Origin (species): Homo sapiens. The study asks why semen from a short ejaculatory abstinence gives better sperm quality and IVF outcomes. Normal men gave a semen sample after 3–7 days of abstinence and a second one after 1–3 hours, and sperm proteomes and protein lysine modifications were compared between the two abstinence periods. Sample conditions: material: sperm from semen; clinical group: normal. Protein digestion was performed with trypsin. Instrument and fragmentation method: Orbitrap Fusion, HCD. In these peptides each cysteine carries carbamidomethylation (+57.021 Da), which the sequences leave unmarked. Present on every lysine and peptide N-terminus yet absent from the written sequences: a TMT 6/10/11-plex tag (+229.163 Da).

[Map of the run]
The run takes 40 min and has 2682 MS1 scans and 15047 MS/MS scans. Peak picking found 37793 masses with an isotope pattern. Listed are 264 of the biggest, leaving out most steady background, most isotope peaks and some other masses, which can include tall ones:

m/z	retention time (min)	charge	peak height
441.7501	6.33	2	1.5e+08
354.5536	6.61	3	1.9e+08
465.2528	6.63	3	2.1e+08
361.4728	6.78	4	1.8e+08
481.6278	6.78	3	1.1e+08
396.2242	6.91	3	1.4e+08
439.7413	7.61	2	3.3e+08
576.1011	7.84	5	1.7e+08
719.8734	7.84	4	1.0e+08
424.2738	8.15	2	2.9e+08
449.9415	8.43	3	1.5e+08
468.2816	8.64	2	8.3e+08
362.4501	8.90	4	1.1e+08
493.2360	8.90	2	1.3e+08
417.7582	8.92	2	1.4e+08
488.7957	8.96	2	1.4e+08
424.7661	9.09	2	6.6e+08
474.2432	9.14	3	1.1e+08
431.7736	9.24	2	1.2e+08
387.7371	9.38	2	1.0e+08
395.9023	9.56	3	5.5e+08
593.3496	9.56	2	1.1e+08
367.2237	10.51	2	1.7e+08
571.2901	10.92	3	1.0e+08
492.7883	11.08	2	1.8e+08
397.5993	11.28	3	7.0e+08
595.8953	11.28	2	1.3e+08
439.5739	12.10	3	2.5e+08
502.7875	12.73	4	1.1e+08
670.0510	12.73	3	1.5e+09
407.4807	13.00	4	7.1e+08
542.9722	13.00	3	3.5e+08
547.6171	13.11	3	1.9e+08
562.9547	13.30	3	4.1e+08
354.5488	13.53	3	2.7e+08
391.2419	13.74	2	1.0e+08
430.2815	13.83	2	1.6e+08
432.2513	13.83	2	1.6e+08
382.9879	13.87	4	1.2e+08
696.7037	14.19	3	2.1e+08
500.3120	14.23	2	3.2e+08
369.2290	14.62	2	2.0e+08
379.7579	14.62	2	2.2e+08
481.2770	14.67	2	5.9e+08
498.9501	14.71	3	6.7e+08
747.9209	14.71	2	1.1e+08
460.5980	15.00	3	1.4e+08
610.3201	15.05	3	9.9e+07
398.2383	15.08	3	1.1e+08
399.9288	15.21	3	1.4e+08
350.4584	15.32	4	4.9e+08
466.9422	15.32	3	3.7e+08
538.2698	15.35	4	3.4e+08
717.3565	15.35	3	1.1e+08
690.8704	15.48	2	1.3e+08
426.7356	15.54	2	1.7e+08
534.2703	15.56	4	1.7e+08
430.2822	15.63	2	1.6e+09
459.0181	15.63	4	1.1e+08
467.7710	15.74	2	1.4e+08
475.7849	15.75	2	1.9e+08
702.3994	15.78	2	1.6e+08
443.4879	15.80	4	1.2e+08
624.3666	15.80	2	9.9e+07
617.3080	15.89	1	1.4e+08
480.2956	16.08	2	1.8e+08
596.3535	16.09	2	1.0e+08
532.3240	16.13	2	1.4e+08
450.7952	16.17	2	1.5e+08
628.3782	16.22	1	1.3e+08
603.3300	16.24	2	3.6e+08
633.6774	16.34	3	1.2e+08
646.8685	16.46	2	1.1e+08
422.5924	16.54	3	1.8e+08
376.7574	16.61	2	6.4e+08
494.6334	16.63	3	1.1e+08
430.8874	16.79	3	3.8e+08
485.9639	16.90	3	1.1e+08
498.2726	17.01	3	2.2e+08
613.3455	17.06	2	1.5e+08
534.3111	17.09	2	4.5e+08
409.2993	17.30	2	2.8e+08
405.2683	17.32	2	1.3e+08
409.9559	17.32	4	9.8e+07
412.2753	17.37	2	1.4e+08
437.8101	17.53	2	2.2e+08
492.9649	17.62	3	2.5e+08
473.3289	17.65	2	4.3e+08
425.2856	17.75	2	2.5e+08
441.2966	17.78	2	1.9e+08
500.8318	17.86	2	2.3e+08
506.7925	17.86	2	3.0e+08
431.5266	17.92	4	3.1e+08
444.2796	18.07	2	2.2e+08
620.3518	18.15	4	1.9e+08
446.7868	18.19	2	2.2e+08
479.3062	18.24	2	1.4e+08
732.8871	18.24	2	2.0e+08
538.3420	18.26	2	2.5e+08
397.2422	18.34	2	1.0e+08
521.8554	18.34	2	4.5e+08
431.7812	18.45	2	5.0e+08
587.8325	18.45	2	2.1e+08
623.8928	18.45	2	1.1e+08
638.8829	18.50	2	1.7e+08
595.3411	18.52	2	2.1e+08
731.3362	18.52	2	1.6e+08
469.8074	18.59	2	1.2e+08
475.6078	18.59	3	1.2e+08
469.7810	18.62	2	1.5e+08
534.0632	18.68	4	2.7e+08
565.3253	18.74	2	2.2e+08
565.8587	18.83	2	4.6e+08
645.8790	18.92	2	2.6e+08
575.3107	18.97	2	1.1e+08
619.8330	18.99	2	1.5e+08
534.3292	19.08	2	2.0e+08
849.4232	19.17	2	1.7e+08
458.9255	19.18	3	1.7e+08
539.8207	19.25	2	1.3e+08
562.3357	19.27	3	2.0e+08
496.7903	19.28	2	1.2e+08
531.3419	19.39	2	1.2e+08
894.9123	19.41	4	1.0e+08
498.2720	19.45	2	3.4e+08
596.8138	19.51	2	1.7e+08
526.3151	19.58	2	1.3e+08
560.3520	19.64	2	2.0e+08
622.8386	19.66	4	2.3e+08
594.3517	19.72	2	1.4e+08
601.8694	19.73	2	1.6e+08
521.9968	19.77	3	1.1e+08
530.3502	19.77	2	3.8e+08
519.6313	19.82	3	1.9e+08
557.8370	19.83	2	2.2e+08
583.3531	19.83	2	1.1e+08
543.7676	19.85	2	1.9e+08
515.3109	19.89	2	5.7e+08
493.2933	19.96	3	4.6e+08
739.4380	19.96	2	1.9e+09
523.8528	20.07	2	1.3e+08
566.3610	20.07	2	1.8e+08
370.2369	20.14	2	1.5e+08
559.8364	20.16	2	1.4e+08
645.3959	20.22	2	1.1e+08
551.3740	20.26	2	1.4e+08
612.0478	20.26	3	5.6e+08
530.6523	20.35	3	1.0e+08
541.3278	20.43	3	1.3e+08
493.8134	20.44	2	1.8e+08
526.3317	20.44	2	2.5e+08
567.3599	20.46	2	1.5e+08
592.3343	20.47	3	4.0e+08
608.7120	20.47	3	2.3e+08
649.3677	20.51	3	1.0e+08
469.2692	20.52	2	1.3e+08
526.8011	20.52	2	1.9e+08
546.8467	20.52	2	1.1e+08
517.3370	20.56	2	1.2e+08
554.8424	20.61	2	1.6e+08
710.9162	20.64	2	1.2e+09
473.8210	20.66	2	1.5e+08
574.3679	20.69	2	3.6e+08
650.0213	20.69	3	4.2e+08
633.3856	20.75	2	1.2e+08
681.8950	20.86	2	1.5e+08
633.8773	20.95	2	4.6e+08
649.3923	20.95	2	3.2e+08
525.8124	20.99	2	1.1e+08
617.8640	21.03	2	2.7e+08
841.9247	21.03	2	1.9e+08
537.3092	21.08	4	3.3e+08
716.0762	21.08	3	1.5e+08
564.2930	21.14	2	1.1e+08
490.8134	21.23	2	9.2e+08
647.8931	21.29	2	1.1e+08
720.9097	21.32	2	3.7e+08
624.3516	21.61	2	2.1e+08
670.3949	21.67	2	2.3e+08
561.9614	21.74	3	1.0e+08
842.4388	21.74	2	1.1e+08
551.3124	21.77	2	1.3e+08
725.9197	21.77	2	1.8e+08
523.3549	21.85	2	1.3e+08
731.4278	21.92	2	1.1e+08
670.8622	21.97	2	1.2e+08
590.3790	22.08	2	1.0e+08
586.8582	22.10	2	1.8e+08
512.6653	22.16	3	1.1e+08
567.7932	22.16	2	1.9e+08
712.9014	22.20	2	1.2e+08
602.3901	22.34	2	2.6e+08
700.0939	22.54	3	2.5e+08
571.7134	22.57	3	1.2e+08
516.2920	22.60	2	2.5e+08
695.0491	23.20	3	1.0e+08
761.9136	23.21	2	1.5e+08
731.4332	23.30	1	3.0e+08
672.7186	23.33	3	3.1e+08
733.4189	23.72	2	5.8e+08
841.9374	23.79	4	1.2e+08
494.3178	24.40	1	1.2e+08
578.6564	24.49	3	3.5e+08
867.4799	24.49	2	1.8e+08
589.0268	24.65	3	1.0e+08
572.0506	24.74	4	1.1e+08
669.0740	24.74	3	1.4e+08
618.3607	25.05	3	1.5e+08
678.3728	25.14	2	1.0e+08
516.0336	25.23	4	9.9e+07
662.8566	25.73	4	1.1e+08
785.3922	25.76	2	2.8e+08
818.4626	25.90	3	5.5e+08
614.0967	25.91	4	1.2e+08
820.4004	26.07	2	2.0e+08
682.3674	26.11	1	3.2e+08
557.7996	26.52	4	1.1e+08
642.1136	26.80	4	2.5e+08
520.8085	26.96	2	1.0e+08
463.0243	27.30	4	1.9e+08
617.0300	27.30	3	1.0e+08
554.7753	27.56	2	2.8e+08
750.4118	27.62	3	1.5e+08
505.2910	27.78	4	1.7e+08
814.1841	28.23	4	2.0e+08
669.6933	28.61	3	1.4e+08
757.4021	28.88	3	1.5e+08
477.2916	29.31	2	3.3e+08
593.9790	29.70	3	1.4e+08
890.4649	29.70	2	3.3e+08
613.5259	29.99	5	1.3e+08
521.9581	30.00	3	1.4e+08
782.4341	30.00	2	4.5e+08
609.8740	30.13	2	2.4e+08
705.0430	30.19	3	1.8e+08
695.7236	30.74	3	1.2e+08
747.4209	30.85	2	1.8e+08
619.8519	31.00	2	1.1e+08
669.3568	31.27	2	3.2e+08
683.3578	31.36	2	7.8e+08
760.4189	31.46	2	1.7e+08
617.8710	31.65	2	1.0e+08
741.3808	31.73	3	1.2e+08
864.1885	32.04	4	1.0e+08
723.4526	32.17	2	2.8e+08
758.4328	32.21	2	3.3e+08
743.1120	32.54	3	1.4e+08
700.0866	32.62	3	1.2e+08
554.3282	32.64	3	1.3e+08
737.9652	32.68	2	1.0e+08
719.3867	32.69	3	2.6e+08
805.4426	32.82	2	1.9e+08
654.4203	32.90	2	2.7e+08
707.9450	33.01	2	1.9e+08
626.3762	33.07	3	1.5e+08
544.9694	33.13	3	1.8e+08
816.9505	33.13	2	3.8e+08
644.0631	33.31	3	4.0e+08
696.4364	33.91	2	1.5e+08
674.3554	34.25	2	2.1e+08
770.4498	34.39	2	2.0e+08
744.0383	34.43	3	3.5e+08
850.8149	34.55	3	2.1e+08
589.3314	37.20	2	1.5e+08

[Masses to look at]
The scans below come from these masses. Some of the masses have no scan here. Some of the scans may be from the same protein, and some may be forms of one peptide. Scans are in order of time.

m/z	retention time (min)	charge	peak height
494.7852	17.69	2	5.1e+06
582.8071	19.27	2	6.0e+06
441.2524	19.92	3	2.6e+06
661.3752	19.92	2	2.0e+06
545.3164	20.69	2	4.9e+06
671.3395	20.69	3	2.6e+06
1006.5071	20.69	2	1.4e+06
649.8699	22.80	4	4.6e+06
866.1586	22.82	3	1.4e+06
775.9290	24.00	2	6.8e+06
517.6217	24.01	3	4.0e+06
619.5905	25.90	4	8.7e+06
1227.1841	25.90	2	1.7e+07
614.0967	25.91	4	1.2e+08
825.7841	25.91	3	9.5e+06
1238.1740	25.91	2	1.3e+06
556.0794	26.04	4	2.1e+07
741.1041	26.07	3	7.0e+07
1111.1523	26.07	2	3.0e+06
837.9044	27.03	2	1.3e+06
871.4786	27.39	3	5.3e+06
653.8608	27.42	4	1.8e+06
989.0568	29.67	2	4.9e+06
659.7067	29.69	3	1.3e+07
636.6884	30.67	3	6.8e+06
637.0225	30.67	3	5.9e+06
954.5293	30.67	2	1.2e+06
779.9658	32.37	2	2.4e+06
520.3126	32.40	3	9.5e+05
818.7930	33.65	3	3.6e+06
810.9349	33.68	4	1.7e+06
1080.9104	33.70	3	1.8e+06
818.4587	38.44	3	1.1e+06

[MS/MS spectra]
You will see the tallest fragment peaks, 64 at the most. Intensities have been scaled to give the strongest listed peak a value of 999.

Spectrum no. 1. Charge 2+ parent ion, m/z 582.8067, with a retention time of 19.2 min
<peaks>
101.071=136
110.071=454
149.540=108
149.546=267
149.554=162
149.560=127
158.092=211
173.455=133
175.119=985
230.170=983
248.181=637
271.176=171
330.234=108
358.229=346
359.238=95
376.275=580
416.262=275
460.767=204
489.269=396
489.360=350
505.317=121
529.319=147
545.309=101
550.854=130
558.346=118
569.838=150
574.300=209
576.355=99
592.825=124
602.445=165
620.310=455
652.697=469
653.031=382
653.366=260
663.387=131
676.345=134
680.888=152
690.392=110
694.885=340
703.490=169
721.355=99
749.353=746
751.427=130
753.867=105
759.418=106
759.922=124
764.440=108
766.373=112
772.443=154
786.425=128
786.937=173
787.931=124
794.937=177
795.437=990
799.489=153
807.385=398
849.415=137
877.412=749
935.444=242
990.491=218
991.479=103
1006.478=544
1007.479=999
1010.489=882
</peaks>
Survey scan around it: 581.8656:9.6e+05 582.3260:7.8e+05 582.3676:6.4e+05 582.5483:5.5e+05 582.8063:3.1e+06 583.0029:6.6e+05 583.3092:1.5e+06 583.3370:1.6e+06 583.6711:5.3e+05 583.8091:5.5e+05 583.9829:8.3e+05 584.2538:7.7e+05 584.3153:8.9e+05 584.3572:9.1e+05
Candidate peptides:
1. QMMEQLR: 99%
Fragment assignments:
101.07	imm Q
158.09	y1-NH3
175.12	y1
230.17	tag ion
271.18	y2-NH3
330.23	a1
358.23	b1
416.26	y3
489.27	b2
545.31	y4
574.30	p-NH3²⁺
620.31	b3
676.35	y5
721.36	a4
749.35	b4
807.39	y6
849.42	a5
877.41	b5
990.49	b6

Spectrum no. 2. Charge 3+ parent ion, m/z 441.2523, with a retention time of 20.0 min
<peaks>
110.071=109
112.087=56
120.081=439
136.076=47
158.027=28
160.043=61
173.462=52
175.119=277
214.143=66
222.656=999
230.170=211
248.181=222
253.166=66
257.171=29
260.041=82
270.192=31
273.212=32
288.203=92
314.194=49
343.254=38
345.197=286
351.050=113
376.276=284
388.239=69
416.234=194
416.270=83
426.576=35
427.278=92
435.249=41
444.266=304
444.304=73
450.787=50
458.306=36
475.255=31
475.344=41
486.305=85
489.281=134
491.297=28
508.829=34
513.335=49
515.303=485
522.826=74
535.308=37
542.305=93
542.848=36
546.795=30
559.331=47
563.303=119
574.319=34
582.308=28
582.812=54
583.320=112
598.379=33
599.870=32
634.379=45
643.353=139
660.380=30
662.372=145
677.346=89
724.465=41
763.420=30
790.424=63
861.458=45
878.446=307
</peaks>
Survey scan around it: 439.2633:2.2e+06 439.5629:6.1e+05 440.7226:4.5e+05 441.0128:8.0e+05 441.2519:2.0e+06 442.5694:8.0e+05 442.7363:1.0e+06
Candidate peptides:
1. DVAFTDLRR: 99%
Fragment assignments:
112.09	imm R-NH3
120.08	imm F
175.12	y1
214.14	y3-NH3²⁺
222.66	y3²⁺
230.17	tag ion
270.19	internal-LR
314.19	y2-NH3
345.20	b1
416.27	a2
427.28	y3-NH3
435.25	p-H2O³⁺
444.27	b2
444.30	y3
489.28	y8²⁺
515.30	b3
542.31	y4-NH3
559.33	y4
574.32	b8²⁺
634.38	a4
643.35	y5-NH3
660.38	y5
662.37	b4
763.42	b5
790.42	y6-NH3
861.46	y7-NH3
878.45	b6

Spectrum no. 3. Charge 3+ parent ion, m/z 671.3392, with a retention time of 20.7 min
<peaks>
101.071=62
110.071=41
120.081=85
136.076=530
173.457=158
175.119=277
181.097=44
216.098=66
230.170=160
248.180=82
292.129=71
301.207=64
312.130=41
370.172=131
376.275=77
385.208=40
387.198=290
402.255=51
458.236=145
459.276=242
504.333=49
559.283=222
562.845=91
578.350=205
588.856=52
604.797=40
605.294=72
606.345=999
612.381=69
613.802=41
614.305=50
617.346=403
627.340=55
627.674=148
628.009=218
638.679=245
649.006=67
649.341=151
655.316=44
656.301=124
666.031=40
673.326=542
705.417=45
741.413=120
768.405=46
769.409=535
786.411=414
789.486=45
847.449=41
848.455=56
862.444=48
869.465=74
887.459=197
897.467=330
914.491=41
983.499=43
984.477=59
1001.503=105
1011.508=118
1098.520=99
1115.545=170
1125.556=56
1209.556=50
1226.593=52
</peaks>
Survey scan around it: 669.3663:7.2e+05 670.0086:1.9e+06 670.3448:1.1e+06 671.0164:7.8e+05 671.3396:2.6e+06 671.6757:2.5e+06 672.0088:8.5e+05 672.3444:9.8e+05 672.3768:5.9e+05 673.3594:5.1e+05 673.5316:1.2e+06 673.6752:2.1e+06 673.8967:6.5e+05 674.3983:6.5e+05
Candidate peptides:
1. ATGFYQNNTLNTAPDR: 99%
Fragment assignments:
101.07	imm Q
120.08	imm F
136.08	imm Y
175.12	y1
216.10	internal-NT
230.17	tag ion
292.13	internal-YQ
301.21	b1
370.17	y3-NH3
387.20	y3
402.26	b2
458.24	y4
459.28	b3
559.28	y5
578.35	a4
606.35	b4
655.32	y6-H2O
656.30	y6-NH3
673.33	y6
741.41	a5
768.41	y7-H2O
769.41	b5
786.41	y7
887.46	y8
897.47	b6
983.50	y9-H2O
984.48	y9-NH3
1001.50	y9
1011.51	b7
1098.52	y10-NH3
1115.55	y10
1125.56	b8
1226.59	b9

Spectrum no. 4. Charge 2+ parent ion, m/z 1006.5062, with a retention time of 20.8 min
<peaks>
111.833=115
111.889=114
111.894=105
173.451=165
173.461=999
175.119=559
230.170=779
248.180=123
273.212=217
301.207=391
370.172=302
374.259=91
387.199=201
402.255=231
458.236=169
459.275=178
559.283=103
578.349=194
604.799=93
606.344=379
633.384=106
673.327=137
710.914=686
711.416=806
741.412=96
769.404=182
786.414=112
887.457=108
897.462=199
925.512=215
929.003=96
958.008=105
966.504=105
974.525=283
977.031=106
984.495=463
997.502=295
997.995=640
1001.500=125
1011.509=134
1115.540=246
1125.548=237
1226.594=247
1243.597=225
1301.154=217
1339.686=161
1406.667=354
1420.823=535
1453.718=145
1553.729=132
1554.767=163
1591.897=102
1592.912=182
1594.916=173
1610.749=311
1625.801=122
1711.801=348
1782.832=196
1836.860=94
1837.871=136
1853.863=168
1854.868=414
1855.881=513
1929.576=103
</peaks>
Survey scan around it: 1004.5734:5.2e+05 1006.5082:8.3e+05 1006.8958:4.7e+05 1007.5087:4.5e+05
Same neutral mass as scan 3, at another charge and at about the same time. The peaks in common include that scan's y3, y4, y5, y6, y7, y8, y9 and y10.
Candidate peptides:
1. ATGFYQNNTLNTAPDR: 99%
Fragment assignments:
175.12	y1
230.17	tag ion
273.21	a1
301.21	b1
370.17	y3-NH3
374.26	a2
387.20	y3
402.26	b2
458.24	y4
459.28	b3
559.28	y5
578.35	a4
606.34	b4
673.33	y6
741.41	a5
769.40	b5
786.41	y7
887.46	y8
897.46	b6
997.50	p-H2O²⁺
998.00	p-NH3²⁺
1001.50	y9
1011.51	b7
1115.54	y10
1125.55	b8
1226.59	b9
1243.60	y11
1339.69	b10
1406.67	y12
1453.72	b11
1553.73	y13
1554.77	b12
1610.75	y14
1625.80	b13
1711.80	y15
1837.87	b15

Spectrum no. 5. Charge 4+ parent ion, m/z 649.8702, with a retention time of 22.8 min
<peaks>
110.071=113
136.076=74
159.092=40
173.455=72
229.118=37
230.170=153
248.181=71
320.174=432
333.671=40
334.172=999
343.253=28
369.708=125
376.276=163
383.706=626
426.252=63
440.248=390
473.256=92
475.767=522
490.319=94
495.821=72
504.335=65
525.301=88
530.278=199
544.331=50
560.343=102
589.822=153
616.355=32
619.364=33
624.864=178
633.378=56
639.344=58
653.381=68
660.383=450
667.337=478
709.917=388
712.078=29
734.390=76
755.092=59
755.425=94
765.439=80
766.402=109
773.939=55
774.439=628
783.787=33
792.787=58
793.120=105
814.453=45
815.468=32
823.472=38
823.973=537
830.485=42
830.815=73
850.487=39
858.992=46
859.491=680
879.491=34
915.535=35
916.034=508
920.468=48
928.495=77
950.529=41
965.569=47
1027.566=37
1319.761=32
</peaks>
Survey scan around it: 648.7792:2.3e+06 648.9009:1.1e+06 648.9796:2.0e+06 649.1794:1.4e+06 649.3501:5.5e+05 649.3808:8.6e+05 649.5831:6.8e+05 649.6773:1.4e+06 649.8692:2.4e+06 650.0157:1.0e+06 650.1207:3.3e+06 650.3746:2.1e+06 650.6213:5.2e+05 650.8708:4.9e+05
Candidate peptides:
1. QDGHVLAVEVAEEKEQK: 95%
Fragment assignments:
110.07	imm H
229.12	internal-VE
230.17	tag ion
334.17	b4²⁺
376.28	y1
383.71	b5²⁺
440.25	b6²⁺
473.26	b2
475.77	b7²⁺
495.82	y4²⁺
504.34	y2
525.30	b8²⁺
530.28	b3
560.34	y5²⁺
589.82	b9²⁺
616.36	y3-NH3
624.86	y6²⁺
633.38	y3
639.34	a4
660.38	y7²⁺
667.34	b4
709.92	y8²⁺
765.44	y9-H2O²⁺
766.40	b5
774.44	y9²⁺
823.97	y10²⁺
850.49	y11-H2O²⁺
859.49	y11²⁺
879.49	b6
916.03	y12²⁺
950.53	b7
965.57	y13²⁺
1319.76	y7

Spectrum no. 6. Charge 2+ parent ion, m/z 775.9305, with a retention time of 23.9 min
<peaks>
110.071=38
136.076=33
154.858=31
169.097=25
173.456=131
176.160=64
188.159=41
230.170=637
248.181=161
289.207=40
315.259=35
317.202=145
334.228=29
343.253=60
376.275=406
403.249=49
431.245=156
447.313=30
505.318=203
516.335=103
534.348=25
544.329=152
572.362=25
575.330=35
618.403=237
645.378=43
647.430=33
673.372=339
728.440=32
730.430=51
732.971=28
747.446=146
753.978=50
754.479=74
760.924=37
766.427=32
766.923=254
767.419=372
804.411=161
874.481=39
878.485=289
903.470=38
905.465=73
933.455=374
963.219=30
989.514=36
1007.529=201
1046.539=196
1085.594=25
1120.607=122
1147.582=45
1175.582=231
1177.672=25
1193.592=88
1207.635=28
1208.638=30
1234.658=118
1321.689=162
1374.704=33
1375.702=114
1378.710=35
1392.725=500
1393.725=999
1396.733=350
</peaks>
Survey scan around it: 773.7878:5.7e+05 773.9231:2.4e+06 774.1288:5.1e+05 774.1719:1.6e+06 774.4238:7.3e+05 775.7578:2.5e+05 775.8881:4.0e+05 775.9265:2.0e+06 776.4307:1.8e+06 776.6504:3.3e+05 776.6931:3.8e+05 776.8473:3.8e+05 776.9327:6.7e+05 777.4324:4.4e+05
Candidate peptides:
1. SNLEMEIEK: 99%
Fragment assignments:
230.17	tag ion
289.21	a1
317.20	b1
376.28	y1
403.25	a2
431.25	b2
505.32	y2
516.34	a3
544.33	b3
618.40	y3
645.38	a4
673.37	b4
747.45	y4
766.92	p-H2O²⁺
767.42	p-NH3²⁺
804.41	b5
878.49	y5
905.47	a6
933.46	b6
989.51	y6-H2O
1007.53	y6
1046.54	b7
1120.61	y7
1147.58	a8
1175.58	b8
1234.66	y8

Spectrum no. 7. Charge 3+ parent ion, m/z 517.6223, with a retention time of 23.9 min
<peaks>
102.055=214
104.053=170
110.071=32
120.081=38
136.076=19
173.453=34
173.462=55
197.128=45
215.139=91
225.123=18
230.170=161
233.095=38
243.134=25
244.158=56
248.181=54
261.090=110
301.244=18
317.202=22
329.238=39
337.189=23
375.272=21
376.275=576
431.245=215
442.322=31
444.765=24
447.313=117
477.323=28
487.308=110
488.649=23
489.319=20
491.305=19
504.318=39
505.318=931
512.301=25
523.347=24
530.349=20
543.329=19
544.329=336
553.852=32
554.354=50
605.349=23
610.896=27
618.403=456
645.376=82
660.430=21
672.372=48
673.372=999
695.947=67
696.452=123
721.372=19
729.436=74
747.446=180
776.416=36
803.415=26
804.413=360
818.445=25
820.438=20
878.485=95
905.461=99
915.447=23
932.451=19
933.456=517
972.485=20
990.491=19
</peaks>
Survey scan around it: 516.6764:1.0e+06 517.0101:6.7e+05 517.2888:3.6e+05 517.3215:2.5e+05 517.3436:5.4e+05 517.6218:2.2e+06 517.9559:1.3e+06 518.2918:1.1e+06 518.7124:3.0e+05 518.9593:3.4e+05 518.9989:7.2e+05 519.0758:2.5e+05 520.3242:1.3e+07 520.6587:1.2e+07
The same neutral mass as scan 6, in a different charge state and at about the same time. Recurring here: that scan's b4, b5, b6, y1, y2, y3, y4 and y5.
Candidate peptides:
1. SNLEMEIEK: 99%
Fragment assignments:
102.06	imm E
104.05	imm M
215.14	internal-LE-CO
225.12	internal-LE-H2O
230.17	tag ion
233.10	internal-EM-CO
243.13	internal-LE
244.16	y2-H2O²⁺
261.09	internal-EM
317.20	b1
376.28	y1
431.25	b2
487.31	y2-H2O
505.32	y2
544.33	b3
618.40	y3
645.38	a4
673.37	b4
729.44	y4-H2O
747.45	y4
776.42	a5
804.41	b5
878.49	y5
905.46	a6
915.45	b6-H2O
933.46	b6

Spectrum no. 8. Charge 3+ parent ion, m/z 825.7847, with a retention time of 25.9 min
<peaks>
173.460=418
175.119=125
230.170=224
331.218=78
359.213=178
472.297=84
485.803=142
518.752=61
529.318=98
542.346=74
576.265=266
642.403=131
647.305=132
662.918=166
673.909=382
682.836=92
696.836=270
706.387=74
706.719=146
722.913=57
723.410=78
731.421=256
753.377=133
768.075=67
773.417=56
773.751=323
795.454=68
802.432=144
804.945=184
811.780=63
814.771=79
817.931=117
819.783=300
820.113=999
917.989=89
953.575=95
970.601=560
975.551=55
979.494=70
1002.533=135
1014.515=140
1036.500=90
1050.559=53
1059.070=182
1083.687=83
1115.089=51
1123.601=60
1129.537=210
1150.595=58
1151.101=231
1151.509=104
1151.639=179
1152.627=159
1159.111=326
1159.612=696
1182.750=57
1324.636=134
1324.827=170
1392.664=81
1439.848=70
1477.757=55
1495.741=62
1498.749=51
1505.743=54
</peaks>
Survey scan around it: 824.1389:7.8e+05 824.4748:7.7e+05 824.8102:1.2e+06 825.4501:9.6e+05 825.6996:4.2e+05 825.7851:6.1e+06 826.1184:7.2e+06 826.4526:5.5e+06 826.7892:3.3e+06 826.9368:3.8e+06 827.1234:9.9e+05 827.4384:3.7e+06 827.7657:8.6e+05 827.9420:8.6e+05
Candidate peptides:
1. ELGICPDDAAVIPIKNNR plus a sodium ion in place of a proton (+21.982 Da), site not determined: 90%
Fragment assignments:
175.12	y1
230.17	tag ion
331.22	a1
359.21	b1
472.30	b2
485.80	y6²⁺
529.32	b3
542.35	y7²⁺
642.40	b4
662.92	y10²⁺
706.39	y17³⁺
706.72	y17³⁺ 13C
802.43	b5
819.78	p-H2O³⁺
820.11	p-NH3³⁺
953.58	y6-NH3
970.60	y6
1002.53	y16²⁺
1036.50	b7
1050.56	y17-NH3²⁺
1059.07	y17²⁺
1083.69	y7
1182.75	y8
1324.83	y10
1392.66	b11
1439.85	y11
1477.76	a12
1505.74	b12

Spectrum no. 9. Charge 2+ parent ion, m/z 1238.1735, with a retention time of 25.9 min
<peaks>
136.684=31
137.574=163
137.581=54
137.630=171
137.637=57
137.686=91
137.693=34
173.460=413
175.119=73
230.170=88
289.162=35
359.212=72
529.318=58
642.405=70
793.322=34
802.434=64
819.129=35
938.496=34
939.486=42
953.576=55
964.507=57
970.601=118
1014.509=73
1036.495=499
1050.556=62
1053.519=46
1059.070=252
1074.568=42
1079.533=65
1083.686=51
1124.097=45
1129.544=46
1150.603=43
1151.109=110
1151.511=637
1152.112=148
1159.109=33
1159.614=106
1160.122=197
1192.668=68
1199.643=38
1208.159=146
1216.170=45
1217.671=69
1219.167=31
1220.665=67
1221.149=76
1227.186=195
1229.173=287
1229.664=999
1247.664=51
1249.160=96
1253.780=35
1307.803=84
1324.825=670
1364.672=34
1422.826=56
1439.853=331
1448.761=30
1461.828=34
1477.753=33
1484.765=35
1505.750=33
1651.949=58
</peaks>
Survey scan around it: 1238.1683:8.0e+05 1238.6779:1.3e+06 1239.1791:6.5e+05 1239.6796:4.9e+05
The same neutral mass as scan 8, in a different charge state and at about the same time. Shared peaks include that scan's b7, b12, y1, y6, y7, y10, y11 and y17²⁺.
Candidate peptides:
1. ELGICPDDAAVIPIKNNR with a sodium ion in place of a proton (+21.982 Da) (unlocalised): 90%
Fragment assignments:
175.12	y1
230.17	tag ion
289.16	y2
359.21	b1
529.32	b3
642.41	b4
802.43	b5
953.58	y6-NH3
970.60	y6
1036.50	b7
1050.56	y17-NH3²⁺
1059.07	y17²⁺
1083.69	y7
1151.11	b17²⁺
1151.51	b8
1229.17	p-H2O²⁺
1229.66	p-NH3²⁺
1253.78	y9
1307.80	y10-NH3
1324.83	y10
1422.83	y11-NH3
1439.85	y11
1477.75	a12
1505.75	b12

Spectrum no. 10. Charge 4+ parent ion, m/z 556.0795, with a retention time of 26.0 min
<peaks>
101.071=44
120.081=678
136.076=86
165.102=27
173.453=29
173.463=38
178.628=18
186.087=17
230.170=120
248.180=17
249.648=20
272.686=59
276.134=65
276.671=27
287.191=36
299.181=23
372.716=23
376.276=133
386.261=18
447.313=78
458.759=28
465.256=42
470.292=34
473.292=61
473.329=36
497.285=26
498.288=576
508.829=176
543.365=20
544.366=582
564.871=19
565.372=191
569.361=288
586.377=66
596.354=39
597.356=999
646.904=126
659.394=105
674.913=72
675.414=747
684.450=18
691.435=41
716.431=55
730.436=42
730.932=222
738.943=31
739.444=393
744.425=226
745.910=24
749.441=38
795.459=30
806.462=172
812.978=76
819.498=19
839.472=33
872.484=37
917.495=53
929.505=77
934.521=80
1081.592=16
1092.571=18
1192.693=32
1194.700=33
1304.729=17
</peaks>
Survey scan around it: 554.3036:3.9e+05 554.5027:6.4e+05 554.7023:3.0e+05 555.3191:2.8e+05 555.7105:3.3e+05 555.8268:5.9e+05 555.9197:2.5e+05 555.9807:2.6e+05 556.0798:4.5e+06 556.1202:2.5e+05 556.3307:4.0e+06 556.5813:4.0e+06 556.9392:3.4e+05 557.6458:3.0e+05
Candidate peptides:
1. GPNVFQGYLKDPAK: 99%
Fragment assignments:
101.07	imm Q
120.08	imm F
136.08	imm Y
186.09	internal-QG
230.17	tag ion
272.69	y3²⁺
276.13	internal-FQ
287.19	b1
376.28	y1
447.31	y2
470.29	a3
473.29	internal-KD
498.29	b3
508.83	y5²⁺
544.37	y3
565.37	y6²⁺
569.36	a4
586.38	internal-LKD
597.36	b4
646.90	y7²⁺
659.39	y4
675.41	y8²⁺
691.44	internal-GYLK
716.43	a5
730.44	y9-H2O²⁺
730.93	y9-NH3²⁺
739.44	y9²⁺
744.43	b5
749.44	internal-YLKD
812.98	y10²⁺
839.47	b11²⁺
872.48	b6
929.51	b7
1092.57	b8

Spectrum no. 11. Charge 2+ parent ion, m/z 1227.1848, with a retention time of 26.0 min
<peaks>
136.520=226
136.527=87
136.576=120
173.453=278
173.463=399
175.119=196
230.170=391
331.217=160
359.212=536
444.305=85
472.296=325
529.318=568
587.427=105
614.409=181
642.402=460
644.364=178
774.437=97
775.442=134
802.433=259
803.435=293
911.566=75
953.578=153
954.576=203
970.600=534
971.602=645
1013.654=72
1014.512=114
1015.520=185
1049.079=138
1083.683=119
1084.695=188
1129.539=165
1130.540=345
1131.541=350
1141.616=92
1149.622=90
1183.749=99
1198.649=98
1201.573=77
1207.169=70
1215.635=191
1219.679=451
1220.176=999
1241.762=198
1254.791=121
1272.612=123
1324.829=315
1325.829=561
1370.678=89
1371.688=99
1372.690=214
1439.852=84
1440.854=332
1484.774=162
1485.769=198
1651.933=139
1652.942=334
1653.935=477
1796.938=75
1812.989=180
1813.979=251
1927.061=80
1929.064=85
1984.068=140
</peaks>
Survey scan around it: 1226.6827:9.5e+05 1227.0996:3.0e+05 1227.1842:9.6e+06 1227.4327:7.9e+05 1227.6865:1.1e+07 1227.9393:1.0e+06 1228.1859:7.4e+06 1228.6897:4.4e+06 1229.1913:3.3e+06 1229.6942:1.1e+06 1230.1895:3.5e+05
Against scan 8, the neutral mass is about 21.98 Da lighter. Shared peaks include that scan's b3, b4, b5, y1, y6, y7, y10 and y11. Moved by the same mass: that scan's b7 to 1014.51, b11 to 1370.68.
Candidate peptides:
1. ELGICPDDAAVIPIKNNR: 99%
Fragment assignments:
175.12	y1
230.17	tag ion
331.22	a1
359.21	b1
444.31	a2
472.30	b2
529.32	b3
614.41	a4
642.40	b4
774.44	a5
802.43	b5
953.58	y6-NH3
970.60	y6
971.60	y6 13C
1014.51	b7
1083.68	y7
1129.54	b8
1324.83	y10
1370.68	b11
1371.69	b11 13C
1439.85	y11
1651.93	y13

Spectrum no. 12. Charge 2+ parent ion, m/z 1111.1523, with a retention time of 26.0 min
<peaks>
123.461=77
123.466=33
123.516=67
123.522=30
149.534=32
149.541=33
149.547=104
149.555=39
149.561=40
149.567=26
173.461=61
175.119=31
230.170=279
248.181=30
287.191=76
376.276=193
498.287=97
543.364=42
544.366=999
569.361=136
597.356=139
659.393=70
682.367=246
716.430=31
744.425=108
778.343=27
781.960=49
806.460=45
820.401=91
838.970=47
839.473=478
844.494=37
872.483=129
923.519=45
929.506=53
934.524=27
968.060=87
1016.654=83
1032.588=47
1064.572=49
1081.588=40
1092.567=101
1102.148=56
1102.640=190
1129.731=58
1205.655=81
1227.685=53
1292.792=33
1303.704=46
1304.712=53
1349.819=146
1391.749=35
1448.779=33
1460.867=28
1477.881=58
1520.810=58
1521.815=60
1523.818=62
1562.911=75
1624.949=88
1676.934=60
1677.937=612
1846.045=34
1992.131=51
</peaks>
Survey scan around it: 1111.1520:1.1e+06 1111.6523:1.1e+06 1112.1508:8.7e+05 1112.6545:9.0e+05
The same neutral mass as scan 10, in a different charge state and at about the same time. Shared peaks include scan 10's b5, b6, b7, b8, b11²⁺, y1, y3 and y4.
Candidate peptides:
1. GPNVFQGYLKDPAK: 99%
Fragment assignments:
230.17	tag ion
287.19	b1
376.28	y1
498.29	b3
544.37	y3
569.36	a4
597.36	b4
659.39	y4
716.43	a5
744.43	b5
781.96	b10²⁺
839.47	b11²⁺
844.49	a6
872.48	b6
923.52	b13²⁺
929.51	b7
968.06	y13²⁺
1016.65	y5
1064.57	a8
1092.57	b8
1102.15	p-H2O²⁺
1102.64	p-NH3²⁺
1129.73	y6
1205.66	b9
1292.79	y7
1349.82	y8
1477.88	y9
1562.91	b10
1624.95	y10
1677.94	b11

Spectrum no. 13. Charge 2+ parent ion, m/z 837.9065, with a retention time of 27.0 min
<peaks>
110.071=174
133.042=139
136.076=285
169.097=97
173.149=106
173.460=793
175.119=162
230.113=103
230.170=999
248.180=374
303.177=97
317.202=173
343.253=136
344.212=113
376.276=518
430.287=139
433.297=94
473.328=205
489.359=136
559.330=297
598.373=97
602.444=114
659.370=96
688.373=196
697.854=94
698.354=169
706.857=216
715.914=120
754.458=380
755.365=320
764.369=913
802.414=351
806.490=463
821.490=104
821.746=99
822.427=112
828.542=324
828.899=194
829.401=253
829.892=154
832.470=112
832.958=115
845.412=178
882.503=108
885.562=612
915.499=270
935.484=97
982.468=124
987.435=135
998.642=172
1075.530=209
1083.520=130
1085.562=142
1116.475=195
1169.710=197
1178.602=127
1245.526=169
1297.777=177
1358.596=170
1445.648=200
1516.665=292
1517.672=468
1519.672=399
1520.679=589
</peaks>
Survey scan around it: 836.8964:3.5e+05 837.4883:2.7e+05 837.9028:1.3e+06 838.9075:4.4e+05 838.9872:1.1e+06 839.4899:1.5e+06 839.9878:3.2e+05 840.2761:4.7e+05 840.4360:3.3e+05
Candidate peptides:
1. SLEENLCYRDF: 99%
Fragment assignments:
133.04	imm C(cam)
136.08	imm Y
230.17	tag ion
317.20	b1
430.29	b2
559.33	b3
688.37	b4
697.85	b9²⁺
755.37	b10²⁺
802.41	b5
828.90	p-H2O²⁺
829.40	p-NH3²⁺
915.50	b6
987.44	y7
1075.53	b7
1116.48	y8
1245.53	y9
1358.60	y10

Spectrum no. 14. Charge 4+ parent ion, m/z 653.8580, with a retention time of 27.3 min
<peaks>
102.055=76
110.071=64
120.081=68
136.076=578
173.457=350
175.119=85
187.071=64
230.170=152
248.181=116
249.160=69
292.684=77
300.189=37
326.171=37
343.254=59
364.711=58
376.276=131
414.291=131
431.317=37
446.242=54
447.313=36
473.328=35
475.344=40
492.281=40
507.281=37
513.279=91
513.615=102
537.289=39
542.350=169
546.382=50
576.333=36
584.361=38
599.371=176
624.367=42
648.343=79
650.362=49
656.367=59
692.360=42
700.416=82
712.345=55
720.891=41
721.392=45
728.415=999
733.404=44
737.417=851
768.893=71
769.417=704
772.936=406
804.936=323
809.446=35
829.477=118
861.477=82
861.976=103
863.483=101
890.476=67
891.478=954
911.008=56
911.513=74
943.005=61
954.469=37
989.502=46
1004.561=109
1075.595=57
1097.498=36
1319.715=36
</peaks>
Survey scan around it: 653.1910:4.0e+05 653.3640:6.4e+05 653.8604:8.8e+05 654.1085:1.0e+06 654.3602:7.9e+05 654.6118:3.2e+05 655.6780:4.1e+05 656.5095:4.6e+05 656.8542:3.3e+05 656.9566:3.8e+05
Candidate peptides:
1. LAQGEYIAPEKIENIYM[Oxidation]R: 99%
Fragment assignments:
102.06	imm E
136.08	imm Y
175.12	y1
187.07	internal-GE
230.17	tag ion
343.25	b1
414.29	b2
513.28	y10³⁺
513.62	y10³⁺ 13C
542.35	b3
584.36	internal-PEK
599.37	b4
624.37	y8-CH4SO²⁺
648.34	y5-CH4SO
656.37	y8²⁺
700.42	a5
712.35	y5
720.89	y9²⁺
721.39	y9²⁺ 13C
728.42	b5
737.42	y10-CH4SO²⁺
769.42	y10²⁺
772.94	y11-CH4SO²⁺
804.94	y11²⁺
829.48	y12-CH4SO²⁺
861.48	y12²⁺
861.98	y12²⁺ 13C
863.48	a6
890.48	y7-CH4SO
891.48	b6
911.01	y13-CH4SO²⁺
911.51	y13-CH4SO²⁺ 13C
943.01	y13²⁺
954.47	y7
1004.56	b7
1075.60	b8

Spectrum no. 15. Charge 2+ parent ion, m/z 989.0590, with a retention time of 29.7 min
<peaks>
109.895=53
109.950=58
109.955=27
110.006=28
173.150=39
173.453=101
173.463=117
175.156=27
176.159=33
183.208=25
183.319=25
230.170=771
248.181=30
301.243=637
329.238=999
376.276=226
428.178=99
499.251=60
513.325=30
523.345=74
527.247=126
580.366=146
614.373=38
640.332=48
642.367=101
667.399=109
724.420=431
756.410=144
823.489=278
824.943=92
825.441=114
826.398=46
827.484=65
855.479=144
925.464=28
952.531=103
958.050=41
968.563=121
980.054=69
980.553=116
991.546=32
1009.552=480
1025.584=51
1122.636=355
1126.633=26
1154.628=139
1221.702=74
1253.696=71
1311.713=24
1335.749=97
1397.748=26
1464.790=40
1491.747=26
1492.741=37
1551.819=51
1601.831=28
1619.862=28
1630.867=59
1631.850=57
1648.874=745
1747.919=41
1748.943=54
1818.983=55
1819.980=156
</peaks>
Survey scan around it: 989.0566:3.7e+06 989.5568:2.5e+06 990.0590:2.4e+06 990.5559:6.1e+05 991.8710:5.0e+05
Candidate peptides:
1. VPSENVLGEVGSGFK: 99%
Fragment assignments:
230.17	tag ion
301.24	a1
329.24	b1
376.28	y1
428.18	internal-PSEN
513.33	b3
523.35	y2
527.25	internal-PSENV
580.37	y3
614.37	a4
640.33	internal-PSENVL
642.37	b4
667.40	y4
724.42	y5
756.41	b5
823.49	y6
824.94	y14²⁺
825.44	y14²⁺ 13C
827.48	a6
855.48	b6
952.53	y7
968.56	b7
980.05	p-H2O²⁺
980.55	p-NH3²⁺
991.55	y8-H2O
1009.55	y8
1025.58	b8
1122.64	y9
1126.63	a9
1154.63	b9
1221.70	y10
1253.70	b10
1335.75	y11
1397.75	b12
1464.79	y12
1551.82	y13
1601.83	b14
1630.87	y14-H2O
1631.85	y14-NH3
1648.87	y14

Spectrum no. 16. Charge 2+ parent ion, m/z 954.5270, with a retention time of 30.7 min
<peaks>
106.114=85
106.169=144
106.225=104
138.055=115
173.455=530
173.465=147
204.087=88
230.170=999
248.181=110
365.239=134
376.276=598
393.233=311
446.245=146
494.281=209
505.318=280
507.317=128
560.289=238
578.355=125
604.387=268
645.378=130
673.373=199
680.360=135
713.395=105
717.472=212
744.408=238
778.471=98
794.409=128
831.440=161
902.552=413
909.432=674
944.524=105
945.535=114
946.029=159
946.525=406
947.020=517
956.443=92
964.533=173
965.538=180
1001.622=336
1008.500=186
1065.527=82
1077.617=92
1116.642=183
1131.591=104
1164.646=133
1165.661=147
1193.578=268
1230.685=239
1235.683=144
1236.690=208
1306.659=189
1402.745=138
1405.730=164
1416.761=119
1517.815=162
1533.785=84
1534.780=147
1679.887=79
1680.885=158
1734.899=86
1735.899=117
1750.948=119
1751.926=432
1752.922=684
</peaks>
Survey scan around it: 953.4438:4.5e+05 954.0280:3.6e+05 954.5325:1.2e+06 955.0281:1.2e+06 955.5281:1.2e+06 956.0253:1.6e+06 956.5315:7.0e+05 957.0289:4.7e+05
Candidate peptides:
1. SENIASLGESLAMK: 99%
Fragment assignments:
230.17	tag ion
376.28	y1
446.25	b2
507.32	y2
560.29	b3
578.36	y3
645.38	a4
673.37	b4
744.41	b5
778.47	y5
831.44	b6
944.52	b7
945.54	b7 13C
946.53	y7-H2O
964.53	y7
965.54	y7 13C
1077.62	y8
1164.65	y9
1235.68	y10
1236.69	y10 13C

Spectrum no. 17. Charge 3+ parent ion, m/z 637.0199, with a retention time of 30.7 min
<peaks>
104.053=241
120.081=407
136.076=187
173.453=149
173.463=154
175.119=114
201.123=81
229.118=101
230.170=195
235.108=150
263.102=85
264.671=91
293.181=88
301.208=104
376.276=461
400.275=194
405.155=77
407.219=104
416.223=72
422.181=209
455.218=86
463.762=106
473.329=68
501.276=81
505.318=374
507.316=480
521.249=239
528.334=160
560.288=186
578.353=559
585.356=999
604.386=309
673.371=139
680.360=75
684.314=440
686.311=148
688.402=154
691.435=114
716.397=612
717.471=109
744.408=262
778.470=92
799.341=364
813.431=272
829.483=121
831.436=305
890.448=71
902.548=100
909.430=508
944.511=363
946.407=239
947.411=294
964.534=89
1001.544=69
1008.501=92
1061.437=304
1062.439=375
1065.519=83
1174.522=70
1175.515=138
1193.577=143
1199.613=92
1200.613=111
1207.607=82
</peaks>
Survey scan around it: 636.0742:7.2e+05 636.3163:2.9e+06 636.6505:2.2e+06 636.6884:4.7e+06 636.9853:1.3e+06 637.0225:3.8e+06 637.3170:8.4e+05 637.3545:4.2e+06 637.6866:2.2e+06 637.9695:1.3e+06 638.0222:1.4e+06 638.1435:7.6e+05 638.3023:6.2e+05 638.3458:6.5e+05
Candidate peptides:
1. SENIASLGESLAMK via the M+1 peak: 99%
Fragment assignments:
104.05	imm M
230.17	tag ion
376.28	y1
507.32	y2
560.29	b3
578.35	y3
673.37	b4
691.44	y4
744.41	b5
778.47	y5
813.43	b6-H2O
831.44	b6
964.53	y7
1001.54	b8
1199.61	b10-H2O
1200.61	b10-H2O 13C

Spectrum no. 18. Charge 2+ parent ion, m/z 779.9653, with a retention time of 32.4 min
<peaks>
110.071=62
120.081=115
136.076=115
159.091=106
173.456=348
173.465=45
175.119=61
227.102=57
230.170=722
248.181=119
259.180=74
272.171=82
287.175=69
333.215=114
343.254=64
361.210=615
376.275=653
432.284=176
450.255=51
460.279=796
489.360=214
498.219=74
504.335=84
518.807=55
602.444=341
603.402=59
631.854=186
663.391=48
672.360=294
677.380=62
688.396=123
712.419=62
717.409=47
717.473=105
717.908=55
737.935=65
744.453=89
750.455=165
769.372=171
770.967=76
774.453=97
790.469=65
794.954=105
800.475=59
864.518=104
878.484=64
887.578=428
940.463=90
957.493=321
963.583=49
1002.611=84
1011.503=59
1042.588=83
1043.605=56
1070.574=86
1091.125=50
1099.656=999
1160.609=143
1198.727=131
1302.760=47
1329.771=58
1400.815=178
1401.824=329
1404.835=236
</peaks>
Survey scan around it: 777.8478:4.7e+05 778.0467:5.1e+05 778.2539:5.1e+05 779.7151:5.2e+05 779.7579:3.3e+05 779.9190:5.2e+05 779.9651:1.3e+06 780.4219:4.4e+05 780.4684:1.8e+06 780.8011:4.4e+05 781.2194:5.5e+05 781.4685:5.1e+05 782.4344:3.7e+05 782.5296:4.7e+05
Candidate peptides:
1. MVPN[Deamidated]GLDILK: 99%
Fragment assignments:
230.17	tag ion
333.22	a1
361.21	b1
376.28	y1
432.28	a2
460.28	b2
489.36	y2
498.22	internal-PN[Deamidated]GLD
602.44	y3
672.36	b4
717.47	y4
770.97	p-H2O²⁺
887.58	y6
940.46	b7-NH3
957.49	b7
1002.61	y7
1070.57	b8
1099.66	y8
1198.73	y9

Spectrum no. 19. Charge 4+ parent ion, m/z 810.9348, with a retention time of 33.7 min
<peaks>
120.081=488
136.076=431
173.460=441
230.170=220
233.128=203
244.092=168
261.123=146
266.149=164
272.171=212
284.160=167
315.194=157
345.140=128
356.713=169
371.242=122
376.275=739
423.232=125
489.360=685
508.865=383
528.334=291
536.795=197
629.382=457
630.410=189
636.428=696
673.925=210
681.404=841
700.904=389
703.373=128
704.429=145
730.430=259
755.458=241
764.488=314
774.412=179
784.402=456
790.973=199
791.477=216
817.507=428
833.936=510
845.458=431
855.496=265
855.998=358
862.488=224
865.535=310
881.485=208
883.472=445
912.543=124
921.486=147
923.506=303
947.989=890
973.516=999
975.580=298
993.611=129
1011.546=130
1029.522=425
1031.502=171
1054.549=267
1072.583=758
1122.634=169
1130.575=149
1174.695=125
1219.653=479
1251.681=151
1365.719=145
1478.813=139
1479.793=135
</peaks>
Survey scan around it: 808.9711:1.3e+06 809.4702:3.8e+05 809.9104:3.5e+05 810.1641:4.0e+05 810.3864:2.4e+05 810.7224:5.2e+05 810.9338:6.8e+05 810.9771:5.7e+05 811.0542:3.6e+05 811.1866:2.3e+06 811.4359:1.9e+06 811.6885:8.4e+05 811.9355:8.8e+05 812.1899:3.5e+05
Candidate peptides:
1. GQLTTDQVFPYPSVLNEEQTQFLK: 99%
Fragment assignments:
120.08	imm F
136.08	imm Y
230.17	tag ion
233.13	internal-PY-CO
244.09	internal-DQ
261.12	internal-PY
266.15	internal-PSV-H2O
284.16	internal-PSV
345.14	internal-TDQ
376.28	y1
489.36	y2
528.33	b3
629.38	b4
636.43	y3
730.43	b5
764.49	y4
845.46	b6
865.54	y5
881.49	y13²⁺
973.52	b7
975.58	y6-H2O
1011.55	y15²⁺
1072.58	b8
1122.63	y7
1219.65	b9
1251.68	y8
1365.72	y9
1478.81	y10

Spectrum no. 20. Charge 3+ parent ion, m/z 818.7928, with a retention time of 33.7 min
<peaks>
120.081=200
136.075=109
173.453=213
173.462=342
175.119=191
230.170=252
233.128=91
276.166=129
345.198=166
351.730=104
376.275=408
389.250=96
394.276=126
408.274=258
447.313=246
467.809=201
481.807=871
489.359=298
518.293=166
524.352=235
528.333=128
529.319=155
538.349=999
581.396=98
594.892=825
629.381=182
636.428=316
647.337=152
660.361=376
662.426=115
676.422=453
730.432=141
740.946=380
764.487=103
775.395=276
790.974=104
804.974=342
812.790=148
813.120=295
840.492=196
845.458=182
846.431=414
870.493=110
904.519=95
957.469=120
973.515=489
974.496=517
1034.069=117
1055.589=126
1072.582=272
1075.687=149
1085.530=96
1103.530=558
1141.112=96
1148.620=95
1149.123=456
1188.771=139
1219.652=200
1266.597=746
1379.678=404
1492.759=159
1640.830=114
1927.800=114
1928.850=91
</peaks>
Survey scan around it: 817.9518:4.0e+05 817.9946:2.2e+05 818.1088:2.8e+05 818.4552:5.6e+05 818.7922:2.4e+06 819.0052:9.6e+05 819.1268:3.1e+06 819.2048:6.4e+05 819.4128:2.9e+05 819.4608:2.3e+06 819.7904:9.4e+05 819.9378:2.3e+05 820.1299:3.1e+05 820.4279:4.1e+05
Candidate peptides:
1. DKIFLLYEQAQEEITR: 99%
Fragment assignments:
120.08	imm F
136.08	imm Y
175.12	y1
230.17	tag ion
276.17	y2
345.20	b1
351.73	b2²⁺
389.25	y3
408.27	b3²⁺
481.81	b4²⁺
518.29	y4
538.35	b5²⁺
594.89	b6²⁺
647.34	y5
676.42	b7²⁺
740.95	b8²⁺
775.40	y6
804.97	b9²⁺
812.79	p-H2O³⁺
813.12	p-NH3³⁺
840.49	b10²⁺
846.43	y7
904.52	b11²⁺
957.47	y8-NH3
974.50	y8
1055.59	y15²⁺
1075.69	b5
1085.53	y9-H2O
1103.53	y9
1188.77	b6
1266.60	y10
1379.68	y11
1492.76	y12

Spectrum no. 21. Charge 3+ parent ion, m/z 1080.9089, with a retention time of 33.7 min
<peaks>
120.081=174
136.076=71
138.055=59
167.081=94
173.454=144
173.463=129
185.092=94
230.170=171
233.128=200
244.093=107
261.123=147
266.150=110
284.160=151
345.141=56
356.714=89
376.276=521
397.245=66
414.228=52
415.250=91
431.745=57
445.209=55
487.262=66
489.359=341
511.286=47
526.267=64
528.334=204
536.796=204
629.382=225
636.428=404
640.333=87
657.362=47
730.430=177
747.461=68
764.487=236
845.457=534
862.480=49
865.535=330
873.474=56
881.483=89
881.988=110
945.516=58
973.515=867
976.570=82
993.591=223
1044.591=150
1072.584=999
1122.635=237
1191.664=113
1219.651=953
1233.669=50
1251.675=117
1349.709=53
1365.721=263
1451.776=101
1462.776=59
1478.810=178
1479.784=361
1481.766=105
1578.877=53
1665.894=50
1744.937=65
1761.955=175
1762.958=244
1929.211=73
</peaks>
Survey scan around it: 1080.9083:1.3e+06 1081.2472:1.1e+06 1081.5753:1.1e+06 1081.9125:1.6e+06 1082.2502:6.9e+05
Same neutral mass as scan 19, at another charge and at about the same time. Recurring here: that scan's y3, y4, y5, y7, y8, y9, y10 and y13²⁺.
Candidate peptides:
1. GQLTTDQVFPYPSVLNEEQTQFLK: 99%
Fragment assignments:
120.08	imm F
136.08	imm Y
167.08	internal-PS-H2O
185.09	internal-PS
230.17	tag ion
233.13	internal-PY-CO
244.09	internal-DQ
261.12	internal-PY
266.15	internal-PSV-H2O
284.16	internal-PSV
345.14	internal-TDQ
376.28	y1
397.25	internal-PSVL
415.25	b2
445.21	internal-PYPS
489.36	y2
511.29	internal-PSVLN
528.33	b3
629.38	b4
636.43	y3
640.33	internal-PSVLNE
657.36	internal-PYPSVL
730.43	b5
747.46	y4-NH3
764.49	y4
845.46	b6
865.54	y5
881.48	y13²⁺
881.99	y13²⁺ 13C
945.52	a7
973.52	b7
976.57	y6-NH3
993.59	y6
1044.59	a8
1072.58	b8
1122.64	y7
1191.66	a9
1219.65	b9
1233.67	y8-H2O
1251.68	y8
1365.72	y9
1478.81	y10
1761.96	y13
1762.96	y13 13C

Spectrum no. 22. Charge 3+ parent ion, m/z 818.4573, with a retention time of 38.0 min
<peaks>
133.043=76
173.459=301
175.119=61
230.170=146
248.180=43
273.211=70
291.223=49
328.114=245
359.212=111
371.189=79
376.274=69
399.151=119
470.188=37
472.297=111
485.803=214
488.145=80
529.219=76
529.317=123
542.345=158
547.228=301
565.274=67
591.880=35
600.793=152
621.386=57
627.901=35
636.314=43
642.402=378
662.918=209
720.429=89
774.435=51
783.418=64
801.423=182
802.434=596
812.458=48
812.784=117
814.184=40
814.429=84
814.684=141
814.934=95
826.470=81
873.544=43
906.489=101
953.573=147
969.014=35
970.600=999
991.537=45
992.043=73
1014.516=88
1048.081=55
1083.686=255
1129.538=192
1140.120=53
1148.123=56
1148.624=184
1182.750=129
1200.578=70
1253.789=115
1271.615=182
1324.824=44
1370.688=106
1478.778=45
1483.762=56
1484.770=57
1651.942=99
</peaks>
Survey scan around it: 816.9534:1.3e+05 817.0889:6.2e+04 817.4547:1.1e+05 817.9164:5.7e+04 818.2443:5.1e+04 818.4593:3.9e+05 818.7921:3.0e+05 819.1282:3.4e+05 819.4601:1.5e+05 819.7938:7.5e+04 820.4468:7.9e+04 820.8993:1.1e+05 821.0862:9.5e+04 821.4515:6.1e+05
The same neutral mass as scan 11, in a different charge state, but 12 min later. The peaks in common include scan 11's b7, b8, b11, y1, y6, y7, y10 and y13.
Candidate peptides:
1. ELGICPDDAAVIPIKNNR: 99%
Fragment assignments:
133.04	imm C(cam)
175.12	y1
230.17	tag ion
328.11	internal-PDD
359.21	b1
399.15	internal-PDDA
470.19	internal-PDDAA
472.30	b2
485.80	y6²⁺
488.15	internal-CPDD
529.32	b3
542.35	y7²⁺
591.88	y8²⁺
642.40	b4
662.92	y10²⁺
720.43	y11²⁺
774.44	a5
802.43	b5
812.46	p-H2O³⁺
812.78	p-NH3³⁺
826.47	y13²⁺
873.54	y5
906.49	y14²⁺
953.57	y6-NH3
970.60	y6
991.54	y16²⁺
992.04	y16²⁺ 13C
1014.52	b7
1048.08	y17²⁺
1083.69	y7
1129.54	b8
1140.12	b17²⁺
1182.75	y8
1200.58	b9
1253.79	y9
1271.62	b10
1324.82	y10
1370.69	b11
1483.76	b12
1484.77	b12 13C
1651.94	y13

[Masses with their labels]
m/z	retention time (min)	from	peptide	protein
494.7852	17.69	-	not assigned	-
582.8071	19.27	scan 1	QMMEQLR	TSGA10
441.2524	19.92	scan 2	DVAFTDLRR	TSGA10
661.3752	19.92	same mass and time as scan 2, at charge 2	DVAFTDLRR	TSGA10
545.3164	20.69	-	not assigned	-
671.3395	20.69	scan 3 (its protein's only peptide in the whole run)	ATGFYQNNTLNTAPDR	PIERCE2 (rests on one peptide)
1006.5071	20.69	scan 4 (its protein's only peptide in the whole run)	ATGFYQNNTLNTAPDR	PIERCE2 (rests on one peptide)
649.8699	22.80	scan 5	QDGHVLAVEVAEEKEQK	CLMN
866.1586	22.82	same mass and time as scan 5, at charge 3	QDGHVLAVEVAEEKEQK	CLMN
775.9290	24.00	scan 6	SNLEMEIEK	CD2AP
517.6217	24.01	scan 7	SNLEMEIEK	CD2AP
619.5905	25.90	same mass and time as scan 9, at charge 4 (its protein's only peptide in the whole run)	ELGICPDDAAVIPIKNNR with a sodium ion in place of a proton (+21.982 Da); the site is not settled	PIP (rests on one peptide)
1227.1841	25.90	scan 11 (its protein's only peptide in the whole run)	ELGICPDDAAVIPIKNNR	PIP (rests on one peptide)
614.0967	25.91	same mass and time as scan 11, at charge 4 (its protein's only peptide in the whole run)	ELGICPDDAAVIPIKNNR	PIP (rests on one peptide)
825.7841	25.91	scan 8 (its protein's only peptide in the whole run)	ELGICPDDAAVIPIKNNR and a sodium ion in place of a proton (+21.982 Da), position not fixed by the fragments	PIP (rests on one peptide)
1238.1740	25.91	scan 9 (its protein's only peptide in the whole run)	ELGICPDDAAVIPIKNNR, carrying a sodium ion in place of a proton (+21.982 Da) at an undetermined site	PIP (rests on one peptide)
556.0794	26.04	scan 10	GPNVFQGYLKDPAK	ACSL1
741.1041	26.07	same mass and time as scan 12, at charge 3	GPNVFQGYLKDPAK	ACSL1
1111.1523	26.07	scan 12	GPNVFQGYLKDPAK	ACSL1
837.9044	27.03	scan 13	SLEENLCYRDF	TSGA10
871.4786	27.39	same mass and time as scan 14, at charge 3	LAQGEYIAPEKIENIYM[Oxidation]R	ACSL1
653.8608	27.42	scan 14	LAQGEYIAPEKIENIYM[Oxidation]R	ACSL1
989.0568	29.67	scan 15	VPSENVLGEVGSGFK	ACADVL
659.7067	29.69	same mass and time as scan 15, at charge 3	VPSENVLGEVGSGFK	ACADVL
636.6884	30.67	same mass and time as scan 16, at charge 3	SENIASLGESLAMK	TSGA10
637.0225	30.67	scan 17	SENIASLGESLAMK via the M+1 peak	TSGA10
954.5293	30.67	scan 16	SENIASLGESLAMK	TSGA10
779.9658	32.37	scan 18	MVPN[Deamidated]GLDILK	AGL
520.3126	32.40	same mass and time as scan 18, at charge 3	MVPN[Deamidated]GLDILK	AGL
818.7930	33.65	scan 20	DKIFLLYEQAQEEITR	TSGA10
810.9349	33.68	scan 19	GQLTTDQVFPYPSVLNEEQTQFLK	ACADVL
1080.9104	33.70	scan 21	GQLTTDQVFPYPSVLNEEQTQFLK	ACADVL
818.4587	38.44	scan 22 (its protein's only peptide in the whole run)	ELGICPDDAAVIPIKNNR	PIP (rests on one peptide)

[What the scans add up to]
- Scans 1, 2, 13, 16, 17 and 20: 5 peptides of Testis-specific gene 10 protein (TSGA10, Q9BZW7). These scans cover residues 62-77, 106-114, 281-294, 412-418 and 688-698 of its 698 residues.
- Scans 10, 12 and 14: 2 peptides of Long-chain-fatty-acid--CoA ligase 1 (ACSL1, P33121). These scans cover residues 512-525 and 562-579 of its 698 residues.
- Scans 15, 19 and 21: 2 peptides of Very long-chain specific acyl-CoA dehydrogenase, mitochondrial (ACADVL, P49748). These scans cover residues 80-103 and 317-331 of its 655 residues.